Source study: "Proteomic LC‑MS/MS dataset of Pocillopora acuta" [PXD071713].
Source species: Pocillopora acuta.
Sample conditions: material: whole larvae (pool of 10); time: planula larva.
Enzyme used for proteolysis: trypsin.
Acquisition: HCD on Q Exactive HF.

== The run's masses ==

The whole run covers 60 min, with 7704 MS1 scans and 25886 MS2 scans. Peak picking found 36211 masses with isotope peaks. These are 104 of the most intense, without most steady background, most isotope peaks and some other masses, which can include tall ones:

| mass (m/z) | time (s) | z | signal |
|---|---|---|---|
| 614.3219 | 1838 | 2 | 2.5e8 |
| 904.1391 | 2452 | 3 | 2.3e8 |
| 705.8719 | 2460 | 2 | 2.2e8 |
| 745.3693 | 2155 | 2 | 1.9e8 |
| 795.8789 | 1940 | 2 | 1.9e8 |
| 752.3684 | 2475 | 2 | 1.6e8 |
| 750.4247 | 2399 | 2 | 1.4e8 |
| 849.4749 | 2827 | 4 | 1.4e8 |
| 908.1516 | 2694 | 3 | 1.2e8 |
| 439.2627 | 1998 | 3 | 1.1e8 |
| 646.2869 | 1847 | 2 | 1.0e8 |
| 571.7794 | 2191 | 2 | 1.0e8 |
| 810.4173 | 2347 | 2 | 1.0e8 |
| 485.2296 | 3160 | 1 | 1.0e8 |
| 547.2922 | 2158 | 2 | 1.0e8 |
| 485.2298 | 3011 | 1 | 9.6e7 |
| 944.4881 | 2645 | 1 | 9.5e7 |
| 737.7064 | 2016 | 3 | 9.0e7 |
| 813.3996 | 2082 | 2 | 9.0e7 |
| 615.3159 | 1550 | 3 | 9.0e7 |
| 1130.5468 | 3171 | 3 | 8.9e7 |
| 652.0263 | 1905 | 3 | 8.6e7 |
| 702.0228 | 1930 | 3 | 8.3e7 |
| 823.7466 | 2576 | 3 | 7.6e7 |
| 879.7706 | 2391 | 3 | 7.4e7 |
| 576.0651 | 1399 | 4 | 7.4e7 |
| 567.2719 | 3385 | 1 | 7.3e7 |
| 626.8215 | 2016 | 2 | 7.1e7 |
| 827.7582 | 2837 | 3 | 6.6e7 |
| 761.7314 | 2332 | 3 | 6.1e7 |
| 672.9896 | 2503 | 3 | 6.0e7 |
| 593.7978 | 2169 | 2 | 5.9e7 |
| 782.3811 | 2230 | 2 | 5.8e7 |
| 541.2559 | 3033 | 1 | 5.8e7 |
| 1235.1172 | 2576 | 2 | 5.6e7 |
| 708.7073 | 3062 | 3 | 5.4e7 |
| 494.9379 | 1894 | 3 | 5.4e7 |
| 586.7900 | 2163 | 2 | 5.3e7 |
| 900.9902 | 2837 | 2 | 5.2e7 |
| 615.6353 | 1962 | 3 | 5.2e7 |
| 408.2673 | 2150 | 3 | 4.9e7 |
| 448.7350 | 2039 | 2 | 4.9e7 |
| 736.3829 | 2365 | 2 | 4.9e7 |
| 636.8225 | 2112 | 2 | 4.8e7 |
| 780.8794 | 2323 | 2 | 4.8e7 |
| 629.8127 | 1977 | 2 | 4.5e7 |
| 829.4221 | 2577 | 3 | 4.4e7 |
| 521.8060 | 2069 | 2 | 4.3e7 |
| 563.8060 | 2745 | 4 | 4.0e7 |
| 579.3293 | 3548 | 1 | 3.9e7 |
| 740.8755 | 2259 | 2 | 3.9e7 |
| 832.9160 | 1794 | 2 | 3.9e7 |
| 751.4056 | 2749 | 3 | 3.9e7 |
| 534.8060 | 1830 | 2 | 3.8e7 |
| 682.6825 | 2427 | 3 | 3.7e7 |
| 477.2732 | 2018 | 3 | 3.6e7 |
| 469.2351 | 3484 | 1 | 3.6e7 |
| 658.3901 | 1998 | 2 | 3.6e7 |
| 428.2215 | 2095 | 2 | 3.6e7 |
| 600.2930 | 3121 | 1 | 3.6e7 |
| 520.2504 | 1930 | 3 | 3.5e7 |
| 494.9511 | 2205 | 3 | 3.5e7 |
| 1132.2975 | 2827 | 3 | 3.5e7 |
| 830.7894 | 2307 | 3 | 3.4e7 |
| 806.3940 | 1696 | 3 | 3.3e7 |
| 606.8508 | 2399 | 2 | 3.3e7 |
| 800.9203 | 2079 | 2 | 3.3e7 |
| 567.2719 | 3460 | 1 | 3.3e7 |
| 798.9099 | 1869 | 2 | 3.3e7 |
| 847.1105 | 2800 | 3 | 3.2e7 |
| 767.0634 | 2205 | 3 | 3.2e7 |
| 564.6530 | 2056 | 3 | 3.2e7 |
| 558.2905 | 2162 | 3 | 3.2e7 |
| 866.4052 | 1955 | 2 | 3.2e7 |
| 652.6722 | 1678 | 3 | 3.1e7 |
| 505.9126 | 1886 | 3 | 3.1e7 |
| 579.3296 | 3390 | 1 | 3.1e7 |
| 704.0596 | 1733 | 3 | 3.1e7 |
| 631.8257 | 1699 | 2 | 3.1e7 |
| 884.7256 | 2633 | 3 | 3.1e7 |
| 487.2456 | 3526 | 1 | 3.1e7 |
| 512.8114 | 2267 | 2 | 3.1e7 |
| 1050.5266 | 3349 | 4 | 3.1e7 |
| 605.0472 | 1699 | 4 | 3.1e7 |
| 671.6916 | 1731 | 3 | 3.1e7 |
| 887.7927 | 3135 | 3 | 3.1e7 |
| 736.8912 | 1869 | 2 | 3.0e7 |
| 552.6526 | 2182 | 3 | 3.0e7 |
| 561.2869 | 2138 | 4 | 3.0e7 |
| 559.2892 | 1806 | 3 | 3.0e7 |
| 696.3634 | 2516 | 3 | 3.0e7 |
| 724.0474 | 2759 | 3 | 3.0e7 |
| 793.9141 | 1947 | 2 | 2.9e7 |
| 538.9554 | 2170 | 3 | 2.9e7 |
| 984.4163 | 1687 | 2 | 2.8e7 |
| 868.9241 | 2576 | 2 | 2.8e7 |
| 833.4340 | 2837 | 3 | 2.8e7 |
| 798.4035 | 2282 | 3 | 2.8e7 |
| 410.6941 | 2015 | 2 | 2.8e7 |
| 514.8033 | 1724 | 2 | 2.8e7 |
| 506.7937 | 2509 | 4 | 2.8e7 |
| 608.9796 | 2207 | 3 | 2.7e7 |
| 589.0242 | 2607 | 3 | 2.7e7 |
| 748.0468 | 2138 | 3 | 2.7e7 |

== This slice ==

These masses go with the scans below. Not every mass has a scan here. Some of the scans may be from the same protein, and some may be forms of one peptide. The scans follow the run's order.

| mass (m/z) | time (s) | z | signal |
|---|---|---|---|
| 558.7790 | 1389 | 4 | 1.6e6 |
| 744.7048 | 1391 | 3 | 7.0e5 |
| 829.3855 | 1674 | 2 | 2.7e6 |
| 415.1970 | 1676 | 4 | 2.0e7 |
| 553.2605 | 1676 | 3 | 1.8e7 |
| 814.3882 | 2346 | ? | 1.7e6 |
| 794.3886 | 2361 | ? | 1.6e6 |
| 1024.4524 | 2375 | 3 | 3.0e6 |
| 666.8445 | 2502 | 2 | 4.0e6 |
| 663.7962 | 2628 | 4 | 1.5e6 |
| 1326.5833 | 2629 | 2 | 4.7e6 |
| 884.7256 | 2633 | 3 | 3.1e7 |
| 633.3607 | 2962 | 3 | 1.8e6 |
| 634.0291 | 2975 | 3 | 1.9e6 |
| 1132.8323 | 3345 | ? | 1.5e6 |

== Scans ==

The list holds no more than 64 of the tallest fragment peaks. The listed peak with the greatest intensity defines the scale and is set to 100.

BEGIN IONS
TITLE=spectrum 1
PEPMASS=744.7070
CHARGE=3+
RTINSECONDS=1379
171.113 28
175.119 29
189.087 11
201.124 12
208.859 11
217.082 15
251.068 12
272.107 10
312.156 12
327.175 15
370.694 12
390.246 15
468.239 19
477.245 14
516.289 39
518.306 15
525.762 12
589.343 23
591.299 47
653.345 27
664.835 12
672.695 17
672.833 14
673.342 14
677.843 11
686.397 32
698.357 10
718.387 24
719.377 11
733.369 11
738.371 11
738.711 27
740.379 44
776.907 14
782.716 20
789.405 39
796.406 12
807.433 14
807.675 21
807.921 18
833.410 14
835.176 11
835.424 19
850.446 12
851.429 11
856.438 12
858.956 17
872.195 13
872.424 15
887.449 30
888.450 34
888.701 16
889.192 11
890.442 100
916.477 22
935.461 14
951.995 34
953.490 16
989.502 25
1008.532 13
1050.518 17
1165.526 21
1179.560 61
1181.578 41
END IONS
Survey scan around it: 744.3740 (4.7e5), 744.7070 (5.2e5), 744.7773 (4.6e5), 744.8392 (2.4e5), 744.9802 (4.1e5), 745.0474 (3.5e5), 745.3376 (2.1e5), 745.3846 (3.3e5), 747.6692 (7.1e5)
Best candidate: LTGRHETASIDYFSHGVANR via the M+1 peak (highly likely)
Peaks accounted for:
b11^2 591.30
y7 740.38
b11 1181.58
y5 516.29
y8 iso1 888.45
y8 887.45
y1 175.12
y6 653.35
prec-H2O^3 iso1 738.71
y10 1165.53
b9-H2O^2 468.24
y9 1050.52
b9 953.49
y6^2 327.18
b9-H2O 935.46
b12^2 672.83
b9^2 477.25
y9^2 525.76
y7^2 370.69
prec-H2O^3 738.37

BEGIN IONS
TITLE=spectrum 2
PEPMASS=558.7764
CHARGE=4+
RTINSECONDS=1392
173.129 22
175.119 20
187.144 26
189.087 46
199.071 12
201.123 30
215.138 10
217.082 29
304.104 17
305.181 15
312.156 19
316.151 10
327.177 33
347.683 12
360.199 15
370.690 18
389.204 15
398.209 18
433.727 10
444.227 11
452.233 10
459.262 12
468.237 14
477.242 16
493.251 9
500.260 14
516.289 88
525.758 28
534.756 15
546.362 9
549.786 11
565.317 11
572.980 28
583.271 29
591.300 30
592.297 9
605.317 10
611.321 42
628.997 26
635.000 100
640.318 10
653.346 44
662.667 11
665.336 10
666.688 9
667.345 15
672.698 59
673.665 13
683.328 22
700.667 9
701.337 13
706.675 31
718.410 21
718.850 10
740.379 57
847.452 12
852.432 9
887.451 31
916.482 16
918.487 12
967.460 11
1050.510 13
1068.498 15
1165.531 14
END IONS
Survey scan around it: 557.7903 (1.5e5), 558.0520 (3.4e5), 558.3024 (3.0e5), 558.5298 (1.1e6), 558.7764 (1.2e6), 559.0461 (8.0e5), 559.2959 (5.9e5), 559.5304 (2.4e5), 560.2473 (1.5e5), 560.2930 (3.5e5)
Best candidate: LTGRHETASIDYFSHGVANR via the M+1 peak (almost certain)
Peaks accounted for:
y5 516.29
y7 740.38
y6 653.35
y6^2 327.18
y8 887.45
y19^3 706.68
b11^2 591.30
int. SI 201.12
y10^2 583.27
y9^2 525.76
a2 187.14
int. SI-CO 173.13
y12^2 683.33
y1 175.12
b7^2 398.21
y7^2 370.69
b9^2 477.24
y3 360.20
b7-H2O^2 389.20
b9-H2O^2 468.24
y10 1165.53
y9 1050.51
b6^2 347.68
y4 459.26
y8^2 444.23
b5 565.32
b8^2 433.73
int. TGRH 452.23
y13^2 718.85
b2 215.14
int. SID 316.15

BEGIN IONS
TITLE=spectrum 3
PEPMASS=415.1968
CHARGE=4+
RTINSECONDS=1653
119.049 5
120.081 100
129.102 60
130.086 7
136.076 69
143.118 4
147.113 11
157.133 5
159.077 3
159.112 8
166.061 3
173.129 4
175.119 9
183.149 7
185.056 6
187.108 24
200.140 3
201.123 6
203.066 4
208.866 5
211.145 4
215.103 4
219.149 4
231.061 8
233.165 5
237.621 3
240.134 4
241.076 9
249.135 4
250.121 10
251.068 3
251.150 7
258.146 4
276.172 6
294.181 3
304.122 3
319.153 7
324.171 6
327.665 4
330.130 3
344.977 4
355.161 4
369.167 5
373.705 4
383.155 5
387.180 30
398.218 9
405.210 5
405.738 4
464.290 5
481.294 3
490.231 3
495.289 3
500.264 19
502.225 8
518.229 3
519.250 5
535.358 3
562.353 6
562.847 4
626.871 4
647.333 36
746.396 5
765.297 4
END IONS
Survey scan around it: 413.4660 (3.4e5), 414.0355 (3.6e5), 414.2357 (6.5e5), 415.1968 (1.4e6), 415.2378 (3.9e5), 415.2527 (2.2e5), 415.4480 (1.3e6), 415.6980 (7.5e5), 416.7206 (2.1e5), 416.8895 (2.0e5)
Best candidate: FKENYDDVFIHCK (highly likely)
Peaks accounted for:
F immonium 120.08
Y immonium 136.08
y1-H2O 129.10
y5 647.33
y3 387.18
int. DV-CO 187.11
y4 500.26
y1 147.11
y2 250.12
int. FIH 398.22
int. HC 241.08
int. DD 231.06
b4-NH3 502.23
y1-NH3 130.09
int. IH 251.15
b2 276.17
y5^2 324.17
b4 519.25
y6 746.40
y3-H2O 369.17
b3 405.21
int. KE-H2O 240.13
int. DD-CO 203.07
int. DV 215.10
int. KE 258.15
y6^2 373.71
int. DDV 330.13

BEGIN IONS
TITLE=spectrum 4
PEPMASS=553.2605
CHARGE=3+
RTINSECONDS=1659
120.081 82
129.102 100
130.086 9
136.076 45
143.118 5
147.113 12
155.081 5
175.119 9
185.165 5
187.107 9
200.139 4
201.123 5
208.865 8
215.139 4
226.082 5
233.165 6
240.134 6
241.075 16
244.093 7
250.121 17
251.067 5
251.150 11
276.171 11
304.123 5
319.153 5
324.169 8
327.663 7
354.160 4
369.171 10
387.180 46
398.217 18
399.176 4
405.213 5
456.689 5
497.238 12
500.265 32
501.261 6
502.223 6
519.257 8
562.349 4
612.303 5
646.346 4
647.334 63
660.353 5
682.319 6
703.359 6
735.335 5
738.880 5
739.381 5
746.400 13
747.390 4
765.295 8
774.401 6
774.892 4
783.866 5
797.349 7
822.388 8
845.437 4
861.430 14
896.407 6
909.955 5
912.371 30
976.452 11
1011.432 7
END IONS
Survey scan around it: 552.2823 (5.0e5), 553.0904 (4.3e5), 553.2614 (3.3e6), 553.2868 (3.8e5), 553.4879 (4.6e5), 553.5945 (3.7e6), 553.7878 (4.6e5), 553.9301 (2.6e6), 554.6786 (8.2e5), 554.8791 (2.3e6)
Same neutral mass as scan 3, at another charge and at about the same time. The peaks in common include scan 3's b4, y1, y2, y3, y4, y5, y5^2 and y6.
Best candidate: FKENYDDVFIHCK (highly likely)
Peaks accounted for:
y1-H2O 129.10
F immonium 120.08
y5 647.33
y3 387.18
Y immonium 136.08
y4 500.27
b7 912.37
int. FIH 398.22
y2 250.12
int. HC 241.08
y7 861.43
y6 746.40
y1 147.11
b2 276.17
y8 976.45
int. IH 251.15
y3-H2O 369.17
y1-NH3 130.09
y5^2 324.17
b4 519.26
int. EN 244.09
b8 1011.43
b6 797.35
b4-NH3 502.22
b5 682.32
b7^2 456.69
int. EN-H2O 226.08
b3 405.21
int. IHC 354.16
b6^2 399.18

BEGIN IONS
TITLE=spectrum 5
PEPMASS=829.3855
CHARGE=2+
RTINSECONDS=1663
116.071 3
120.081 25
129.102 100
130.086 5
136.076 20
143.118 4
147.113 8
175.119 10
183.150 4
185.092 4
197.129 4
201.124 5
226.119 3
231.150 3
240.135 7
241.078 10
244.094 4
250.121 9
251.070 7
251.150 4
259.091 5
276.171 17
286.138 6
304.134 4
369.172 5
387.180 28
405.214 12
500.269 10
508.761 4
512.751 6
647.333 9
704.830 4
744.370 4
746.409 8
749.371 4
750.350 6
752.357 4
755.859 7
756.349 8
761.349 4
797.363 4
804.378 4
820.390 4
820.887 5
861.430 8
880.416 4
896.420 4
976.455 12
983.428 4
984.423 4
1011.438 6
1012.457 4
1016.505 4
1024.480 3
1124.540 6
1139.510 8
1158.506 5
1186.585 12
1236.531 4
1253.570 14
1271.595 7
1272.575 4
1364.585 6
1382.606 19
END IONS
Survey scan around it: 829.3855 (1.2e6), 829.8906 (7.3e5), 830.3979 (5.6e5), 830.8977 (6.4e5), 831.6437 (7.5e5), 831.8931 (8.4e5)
The same neutral mass as scan 3, in a different charge state and at about the same time. The peaks in common include scan 3's b2, b3, y1, y2, y3, y4, y5 and y6.
Best candidate: FKENYDDVFIHCK (highly likely)
Peaks accounted for:
y1-H2O 129.10
y3 387.18
F immonium 120.08
Y immonium 136.08
y11 1382.61
b2 276.17
y10 1253.57
y8 976.46
b3 405.21
y4 500.27
int. HC 241.08
y5 647.33
y2 250.12
y6 746.41
y1 147.11
y9 1139.51
y7 861.43
y12^2 755.86
b10 1271.60
y11-H2O 1364.59
b8 1011.44
b9 1158.51
prec-H2O^2 iso1 820.89
y3-H2O 369.17
y1-NH3 130.09
prec-H2O^2 820.39
y10-NH3 1236.53
int. IH 251.15
int. EN 244.09
b11^2 704.83

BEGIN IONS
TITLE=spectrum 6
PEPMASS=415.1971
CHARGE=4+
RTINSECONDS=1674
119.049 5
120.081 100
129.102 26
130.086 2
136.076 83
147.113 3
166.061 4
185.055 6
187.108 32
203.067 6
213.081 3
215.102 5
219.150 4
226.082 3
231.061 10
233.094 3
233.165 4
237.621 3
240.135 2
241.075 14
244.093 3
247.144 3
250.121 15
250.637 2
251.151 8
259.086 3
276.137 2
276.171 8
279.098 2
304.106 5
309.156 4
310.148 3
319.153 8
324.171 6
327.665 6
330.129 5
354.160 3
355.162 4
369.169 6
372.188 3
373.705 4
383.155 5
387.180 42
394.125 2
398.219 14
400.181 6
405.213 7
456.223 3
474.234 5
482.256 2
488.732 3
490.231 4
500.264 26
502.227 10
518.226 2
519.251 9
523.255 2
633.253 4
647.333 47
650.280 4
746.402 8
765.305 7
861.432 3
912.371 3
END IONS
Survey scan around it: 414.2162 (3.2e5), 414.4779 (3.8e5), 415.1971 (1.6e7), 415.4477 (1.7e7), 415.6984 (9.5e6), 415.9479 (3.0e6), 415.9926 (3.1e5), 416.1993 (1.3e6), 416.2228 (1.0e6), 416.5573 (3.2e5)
Same neutral mass as scan 4, at another charge and at about the same time. Recurring here: scan 4's y1, y2, y3, y4, y5, y5^2, y6 and y7.
Best candidate: FKENYDDVFIHCK (highly likely)
Peaks accounted for:
F immonium 120.08
Y immonium 136.08
y5 647.33
y3 387.18
int. DV-CO 187.11
y1-H2O 129.10
y4 500.26
y2 250.12
int. HC 241.08
int. FIH 398.22
int. DD 231.06
b4-NH3 502.23
b4 519.25
y6 746.40
int. IH 251.15
b2 276.17
b3 405.21
int. DD-CO 203.07
y3-H2O 369.17
y5^2 324.17
int. DV 215.10
int. DDV 330.13
int. VF-CO 219.15
y6^2 373.71
int. IHC 354.16
y2-NH3 233.09
int. HC-CO 213.08
int. VF 247.14
int. EN 244.09
int. EN-H2O 226.08
y8^2 488.73
int. KEN 372.19
b7 912.37
y1 147.11
y7 861.43
y1-NH3 130.09
int. YDD 394.13
y4-H2O 482.26
y4^2 250.64
int. YD 279.10

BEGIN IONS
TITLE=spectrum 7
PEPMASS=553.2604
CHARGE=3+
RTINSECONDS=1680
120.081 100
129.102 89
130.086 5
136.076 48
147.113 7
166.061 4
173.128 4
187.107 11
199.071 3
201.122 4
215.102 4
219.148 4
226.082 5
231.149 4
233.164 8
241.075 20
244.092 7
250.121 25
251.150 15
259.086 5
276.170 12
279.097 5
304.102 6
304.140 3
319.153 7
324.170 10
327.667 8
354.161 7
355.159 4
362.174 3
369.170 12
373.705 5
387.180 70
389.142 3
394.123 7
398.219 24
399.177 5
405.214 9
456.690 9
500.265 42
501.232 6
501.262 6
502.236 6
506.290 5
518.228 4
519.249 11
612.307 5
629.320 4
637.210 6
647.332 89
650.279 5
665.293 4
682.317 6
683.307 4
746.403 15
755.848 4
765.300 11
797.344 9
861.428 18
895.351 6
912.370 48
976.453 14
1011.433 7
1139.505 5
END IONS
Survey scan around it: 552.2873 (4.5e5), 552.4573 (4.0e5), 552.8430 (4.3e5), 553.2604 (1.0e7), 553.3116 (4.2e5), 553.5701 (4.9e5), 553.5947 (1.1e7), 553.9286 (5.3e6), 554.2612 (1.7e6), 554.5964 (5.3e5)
Same neutral mass as scan 6, at another charge and at about the same time. Shared peaks include scan 6's y2, y3, y4, y5, y5^2, y6, y6^2 and y7.
Best candidate: FKENYDDVFIHCK (highly likely)
Peaks accounted for:
F immonium 120.08
y1-H2O 129.10
y5 647.33
y3 387.18
Y immonium 136.08
b7 912.37
y4 500.27
y2 250.12
int. FIH 398.22
int. HC 241.08
y7 861.43
y6 746.40
int. IH 251.15
y8 976.45
b2 276.17
y3-H2O 369.17
b4 519.25
int. DV-CO 187.11
y5^2 324.17
b6 797.34
b3 405.21
b7^2 456.69
int. EN 244.09
y1 147.11
int. YDD 394.12
b8 1011.43
int. IHC 354.16
b4-NH3 502.24
b5 682.32
b7-NH3 895.35
y1-NH3 130.09
y9 1139.51
int. YD 279.10
b6^2 399.18
y6^2 373.71
int. EN-H2O 226.08
int. DV 215.10
b5-NH3 665.29
y12^2 755.85

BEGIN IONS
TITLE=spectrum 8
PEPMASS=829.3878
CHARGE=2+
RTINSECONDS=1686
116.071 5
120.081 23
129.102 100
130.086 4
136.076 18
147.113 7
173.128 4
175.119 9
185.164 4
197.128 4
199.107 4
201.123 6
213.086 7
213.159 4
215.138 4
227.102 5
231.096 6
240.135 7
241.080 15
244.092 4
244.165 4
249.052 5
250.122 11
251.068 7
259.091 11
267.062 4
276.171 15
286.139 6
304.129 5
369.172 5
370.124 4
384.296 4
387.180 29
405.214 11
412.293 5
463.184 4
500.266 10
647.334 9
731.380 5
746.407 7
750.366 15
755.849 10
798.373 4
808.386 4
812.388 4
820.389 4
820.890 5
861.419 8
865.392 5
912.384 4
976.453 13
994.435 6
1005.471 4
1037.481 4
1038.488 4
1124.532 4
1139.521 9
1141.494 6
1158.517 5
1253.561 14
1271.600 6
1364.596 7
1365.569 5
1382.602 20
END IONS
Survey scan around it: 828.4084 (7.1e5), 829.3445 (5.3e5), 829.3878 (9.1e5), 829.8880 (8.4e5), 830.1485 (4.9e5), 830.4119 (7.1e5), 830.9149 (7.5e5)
Same neutral mass as scan 4, at another charge and at about the same time. Recurring here: scan 4's y1, y2, y3, y4, y5, y6, y7 and y8.
Best candidate: FKENYDDVFIHCK (highly likely)
Peaks accounted for:
y1-H2O 129.10
y3 387.18
F immonium 120.08
y11 1382.60
Y immonium 136.08
b2 276.17
y10 1253.56
y8 976.45
y2 250.12
b3 405.21
y12^2 755.85
y4 500.27
y5 647.33
y9 1139.52
y7 861.42
y6 746.41
y1 147.11
y11-H2O 1364.60
b9-NH3 1141.49
b10 1271.60
prec-H2O^2 iso1 820.89
y3-H2O 369.17
y11-NH3 1365.57
b9 1158.52
y1-NH3 130.09
int. EN 244.09
prec-H2O^2 820.39
b7 912.38

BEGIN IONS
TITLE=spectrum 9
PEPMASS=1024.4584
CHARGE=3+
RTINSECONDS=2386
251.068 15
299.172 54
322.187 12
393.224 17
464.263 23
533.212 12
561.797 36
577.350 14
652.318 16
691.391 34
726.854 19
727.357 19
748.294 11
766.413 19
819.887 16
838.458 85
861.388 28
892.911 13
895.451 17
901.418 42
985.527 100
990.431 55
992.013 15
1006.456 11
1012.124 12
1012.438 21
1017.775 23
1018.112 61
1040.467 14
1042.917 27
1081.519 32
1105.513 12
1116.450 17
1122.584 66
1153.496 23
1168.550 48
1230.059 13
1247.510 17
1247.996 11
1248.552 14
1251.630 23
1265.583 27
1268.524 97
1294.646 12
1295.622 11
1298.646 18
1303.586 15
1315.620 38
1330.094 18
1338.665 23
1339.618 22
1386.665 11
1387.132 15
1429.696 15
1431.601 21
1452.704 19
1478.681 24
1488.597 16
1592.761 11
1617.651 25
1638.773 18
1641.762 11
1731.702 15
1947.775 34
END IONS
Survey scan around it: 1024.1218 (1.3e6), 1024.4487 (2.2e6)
Best candidate: ACSRDNTLEYDYGENSEHFFNLAAFR via the M+2 peak (highly likely)
Peaks accounted for:
y8 985.53
b11 1268.52
y7 838.46
y9 1122.58
prec-NH3^3 1018.11
b9 990.43
int. NLA 299.17
y15^2 901.42
y9^2 561.80
y6 691.39
b17 1947.78
b8 861.39
b18^2 1042.92
b14 1617.65
prec-H2O^3 1017.78
b10 1153.50
y10 1251.63
y4 464.26
y11 1338.67
b12 1431.60
y12 1452.70
y12^2 iso1 727.36
y12^2 726.85
y14 1638.77
y3 393.22
b19^2 1116.45
b13 1488.60
y14^2 819.89
b15 1731.70
y17^2 1040.47
y5 577.35
y15-NH3^2 892.91
b5 533.21
y2 322.19

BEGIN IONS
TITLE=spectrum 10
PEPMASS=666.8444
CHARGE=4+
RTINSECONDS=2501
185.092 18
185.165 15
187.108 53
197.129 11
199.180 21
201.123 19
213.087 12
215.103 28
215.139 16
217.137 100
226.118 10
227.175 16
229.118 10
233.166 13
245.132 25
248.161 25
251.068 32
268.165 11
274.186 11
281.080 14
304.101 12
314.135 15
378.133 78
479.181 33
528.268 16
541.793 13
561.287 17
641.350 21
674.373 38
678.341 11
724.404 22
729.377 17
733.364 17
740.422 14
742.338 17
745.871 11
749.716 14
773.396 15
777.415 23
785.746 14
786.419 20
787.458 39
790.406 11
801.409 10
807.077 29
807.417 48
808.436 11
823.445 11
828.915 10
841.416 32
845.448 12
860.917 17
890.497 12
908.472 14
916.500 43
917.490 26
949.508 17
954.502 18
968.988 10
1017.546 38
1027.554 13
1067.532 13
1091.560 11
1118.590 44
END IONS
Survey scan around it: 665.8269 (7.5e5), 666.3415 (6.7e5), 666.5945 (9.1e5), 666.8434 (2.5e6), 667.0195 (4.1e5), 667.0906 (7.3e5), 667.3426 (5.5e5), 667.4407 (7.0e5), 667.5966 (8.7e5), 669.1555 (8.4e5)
Best candidate: MLTALGDKLTEAQAEHIVAM[Oxidation]FETK via the M+1 peak (highly likely)
Peaks accounted for:
a2 217.14
y22^3 iso1 807.42
y7 841.42
y22^3 807.08
b2 245.13
y2 248.16
y7-CH4SO 777.42
y8 954.50
y15^2 860.92
y21^3 773.40
y20^3 749.72
y19^2 1067.53
b10-NH3 1027.55
y8-CH4SO 890.50
y9 1091.56
y13^2 745.87
y15-CH4SO^2 828.92

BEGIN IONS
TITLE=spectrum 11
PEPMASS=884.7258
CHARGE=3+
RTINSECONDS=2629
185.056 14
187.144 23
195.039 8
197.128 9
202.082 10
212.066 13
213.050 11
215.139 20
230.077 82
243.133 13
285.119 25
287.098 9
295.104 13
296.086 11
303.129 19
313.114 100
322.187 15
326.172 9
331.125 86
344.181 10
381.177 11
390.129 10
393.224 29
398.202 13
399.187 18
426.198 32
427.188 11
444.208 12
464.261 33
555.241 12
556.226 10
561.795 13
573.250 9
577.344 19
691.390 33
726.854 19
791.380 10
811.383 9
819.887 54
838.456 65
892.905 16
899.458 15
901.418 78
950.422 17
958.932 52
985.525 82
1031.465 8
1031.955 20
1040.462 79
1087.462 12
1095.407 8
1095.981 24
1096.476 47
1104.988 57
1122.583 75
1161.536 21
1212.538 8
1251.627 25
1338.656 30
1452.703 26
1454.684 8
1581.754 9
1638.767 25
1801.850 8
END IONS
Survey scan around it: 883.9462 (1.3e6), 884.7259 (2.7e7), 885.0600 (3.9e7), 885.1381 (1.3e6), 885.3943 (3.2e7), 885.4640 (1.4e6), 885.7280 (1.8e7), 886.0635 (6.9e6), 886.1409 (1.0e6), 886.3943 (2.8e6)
Best candidate: DNTLEYDYGENSEHFFNLAAFR (almost certain)
Peaks accounted for:
b3-H2O 313.11
b3 331.13
y8 985.53
b2 230.08
y17^2 1040.46
y15^2 901.42
y9 1122.58
y7 838.46
y18^2 1104.99
y14^2 819.89
y16^2 958.93
y18-NH3^2 1096.48
y4 464.26
y6 691.39
b4-H2O 426.20
y11 1338.66
y3 393.22
y12 1452.70
y10 1251.63
y14 1638.77
y18-H2O^2 1095.98
int. TL-CO 187.14
y19^2 1161.54
int. TL 215.14
y17-NH3^2 1031.96
y12^2 726.85
a3 303.13
y5 577.34
y16-NH3^2 950.42
y15-NH3^2 892.91
y2 322.19
b2-H2O 212.07
int. LE 243.13
y9^2 561.80
b5-H2O 555.24
b4 444.21
b2-NH3 213.05
a2 202.08
y13^2 791.38
int. TLE 344.18
b5-NH3 556.23
y13 1581.75
int. TLE-H2O 326.17
int. TL-H2O 197.13
b5 573.25
y17-H2O^2 1031.47

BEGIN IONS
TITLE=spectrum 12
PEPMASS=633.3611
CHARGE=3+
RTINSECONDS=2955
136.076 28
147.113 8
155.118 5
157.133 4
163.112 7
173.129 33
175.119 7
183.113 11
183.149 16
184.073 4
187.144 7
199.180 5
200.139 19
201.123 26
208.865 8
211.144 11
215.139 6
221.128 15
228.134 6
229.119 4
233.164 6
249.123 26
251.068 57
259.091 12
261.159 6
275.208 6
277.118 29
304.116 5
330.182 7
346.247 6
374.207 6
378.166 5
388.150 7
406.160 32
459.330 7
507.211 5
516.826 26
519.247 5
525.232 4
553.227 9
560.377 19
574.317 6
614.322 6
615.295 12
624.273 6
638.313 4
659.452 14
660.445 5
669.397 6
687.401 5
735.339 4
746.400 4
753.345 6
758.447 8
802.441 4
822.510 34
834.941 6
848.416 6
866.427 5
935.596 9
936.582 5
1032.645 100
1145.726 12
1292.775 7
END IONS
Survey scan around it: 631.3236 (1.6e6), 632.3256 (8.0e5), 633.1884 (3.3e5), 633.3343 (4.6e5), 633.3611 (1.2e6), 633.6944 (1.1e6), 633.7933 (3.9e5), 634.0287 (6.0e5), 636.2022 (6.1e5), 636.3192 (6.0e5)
Best candidate: VTFEEFLPIYVTLAKK (almost certain)
Peaks accounted for:
y9 1032.65
y7 822.51
a2 173.13
int. FEE 406.16
int. FE 277.12
Y immonium 136.08
b2 201.12
int. TF 249.12
y9^2 516.83
int. AK 200.14
y5 560.38
int. LP-CO 183.15
int. TF-CO 221.13
y6 659.45
y10 1145.73
int. EE 259.09
b2-H2O 183.11
int. LP 211.14
int. FEEF 553.23
y8 935.60
y1 147.11
int. TL-CO 187.14
b3-H2O 330.18
int. FEE-H2O 388.15
y4 459.33
int. TL 215.14
y2 275.21
y3 346.25
int. PIY 374.21
b6 753.35
b7-H2O 848.42
int. FL-CO 233.16
int. FL 261.16
int. TFEE 507.21
b7 866.43
int. TFE 378.17
int. EEFL 519.25
b6-H2O 735.34

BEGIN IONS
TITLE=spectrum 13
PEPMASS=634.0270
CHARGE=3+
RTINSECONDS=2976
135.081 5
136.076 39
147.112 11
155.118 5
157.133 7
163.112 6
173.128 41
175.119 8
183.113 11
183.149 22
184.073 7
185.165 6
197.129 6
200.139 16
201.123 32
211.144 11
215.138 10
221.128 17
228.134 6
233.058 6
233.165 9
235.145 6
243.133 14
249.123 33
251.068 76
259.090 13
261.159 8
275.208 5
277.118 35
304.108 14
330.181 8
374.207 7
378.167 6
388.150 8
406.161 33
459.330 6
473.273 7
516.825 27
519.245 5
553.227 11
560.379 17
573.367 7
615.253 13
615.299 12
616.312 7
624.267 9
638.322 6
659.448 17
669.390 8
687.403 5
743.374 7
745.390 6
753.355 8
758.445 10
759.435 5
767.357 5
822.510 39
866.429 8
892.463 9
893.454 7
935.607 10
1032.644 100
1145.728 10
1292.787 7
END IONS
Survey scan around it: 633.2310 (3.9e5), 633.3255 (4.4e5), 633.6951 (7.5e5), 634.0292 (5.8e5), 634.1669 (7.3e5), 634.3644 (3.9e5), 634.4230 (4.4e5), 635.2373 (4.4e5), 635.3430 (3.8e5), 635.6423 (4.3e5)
Best candidate: VTFEEFLPIYVTLAKK via the M+2 peak (almost certain)
Peaks accounted for:
y9 1032.64
a2 173.13
y7 822.51
Y immonium 136.08
int. FE 277.12
int. TF 249.12
int. FEE 406.16
b2 201.12
y9^2 516.83
int. LP-CO 183.15
y5 560.38
y6 659.45
int. TF-CO 221.13
int. AK 200.14
y1 147.11
b2-H2O 183.11
int. LP 211.14
int. FEEF 553.23
int. TL 215.14
y8 935.61
y10 1145.73
int. FL-CO 233.17
b3-H2O 330.18
int. FL 261.16
int. FEE-H2O 388.15
b6 753.36
b7 866.43
int. PIY 374.21
int. PIYV 473.27
y10^2 573.37
y11 1292.79
int. TL-H2O 197.13
int. TFE 378.17
y4 459.33
y2 275.21
int. PIYVTL 687.40
int. EEFL 519.25

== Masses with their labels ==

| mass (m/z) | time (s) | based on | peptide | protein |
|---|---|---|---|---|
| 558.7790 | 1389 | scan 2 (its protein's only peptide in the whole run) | LTGRHETASIDYFSHGVANR via the M+1 peak | Glutamine synthetase (A0A3G7GJU7) (rests on one peptide) |
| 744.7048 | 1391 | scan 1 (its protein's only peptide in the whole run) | LTGRHETASIDYFSHGVANR via the M+1 peak | Glutamine synthetase (A0A3G7GJU7) (rests on one peptide) |
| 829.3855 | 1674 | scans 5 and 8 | FKENYDDVFIHCK | CUB and zona pellucida-like domain-containing protein 1 (A0AAU9XKK1) |
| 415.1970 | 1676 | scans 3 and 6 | FKENYDDVFIHCK | CUB and zona pellucida-like domain-containing protein 1 (A0AAU9XKK1) |
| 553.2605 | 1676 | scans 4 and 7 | FKENYDDVFIHCK | CUB and zona pellucida-like domain-containing protein 1 (A0AAU9XKK1) |
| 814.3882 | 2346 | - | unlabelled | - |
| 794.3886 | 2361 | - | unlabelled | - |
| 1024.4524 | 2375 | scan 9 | ACSRDNTLEYDYGENSEHFFNLAAFR via the M+2 peak | CUB and zona pellucida-like domain-containing protein 1 (A0AAU9XKK1) |
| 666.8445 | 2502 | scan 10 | MLTALGDKLTEAQAEHIVAM[Oxidation]FETK via the M+1 peak | EF-hand domain-containing protein (A0A3M6V177) |
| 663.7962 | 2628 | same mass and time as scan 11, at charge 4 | DNTLEYDYGENSEHFFNLAAFR | CUB and zona pellucida-like domain-containing protein 1 (A0AAU9XKK1) |
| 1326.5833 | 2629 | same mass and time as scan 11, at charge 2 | DNTLEYDYGENSEHFFNLAAFR | CUB and zona pellucida-like domain-containing protein 1 (A0AAU9XKK1) |
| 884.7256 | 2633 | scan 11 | DNTLEYDYGENSEHFFNLAAFR | CUB and zona pellucida-like domain-containing protein 1 (A0AAU9XKK1) |
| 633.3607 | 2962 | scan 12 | VTFEEFLPIYVTLAKK | EF-hand domain-containing protein (A0A3M6V177) |
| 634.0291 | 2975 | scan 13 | VTFEEFLPIYVTLAKK via the M+2 peak | EF-hand domain-containing protein (A0A3M6V177) |
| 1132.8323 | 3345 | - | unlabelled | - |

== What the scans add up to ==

- Scans 3, 4, 5, 6, 7, 8, 9 and 11: 3 peptides of CUB and zona pellucida-like domain-containing protein 1 (PMEA_00024742, A0AAU9XKK1, Pocillopora meandrina). These scans cover residues 349-387 of its 1953 residues.
- Scans 10, 12 and 13: 2 peptides of EF-hand domain-containing protein (pdam_00003671, A0A3M6V177, Pocillopora damicornis). These scans cover residues 63-78 and 109-132 of its 147 residues.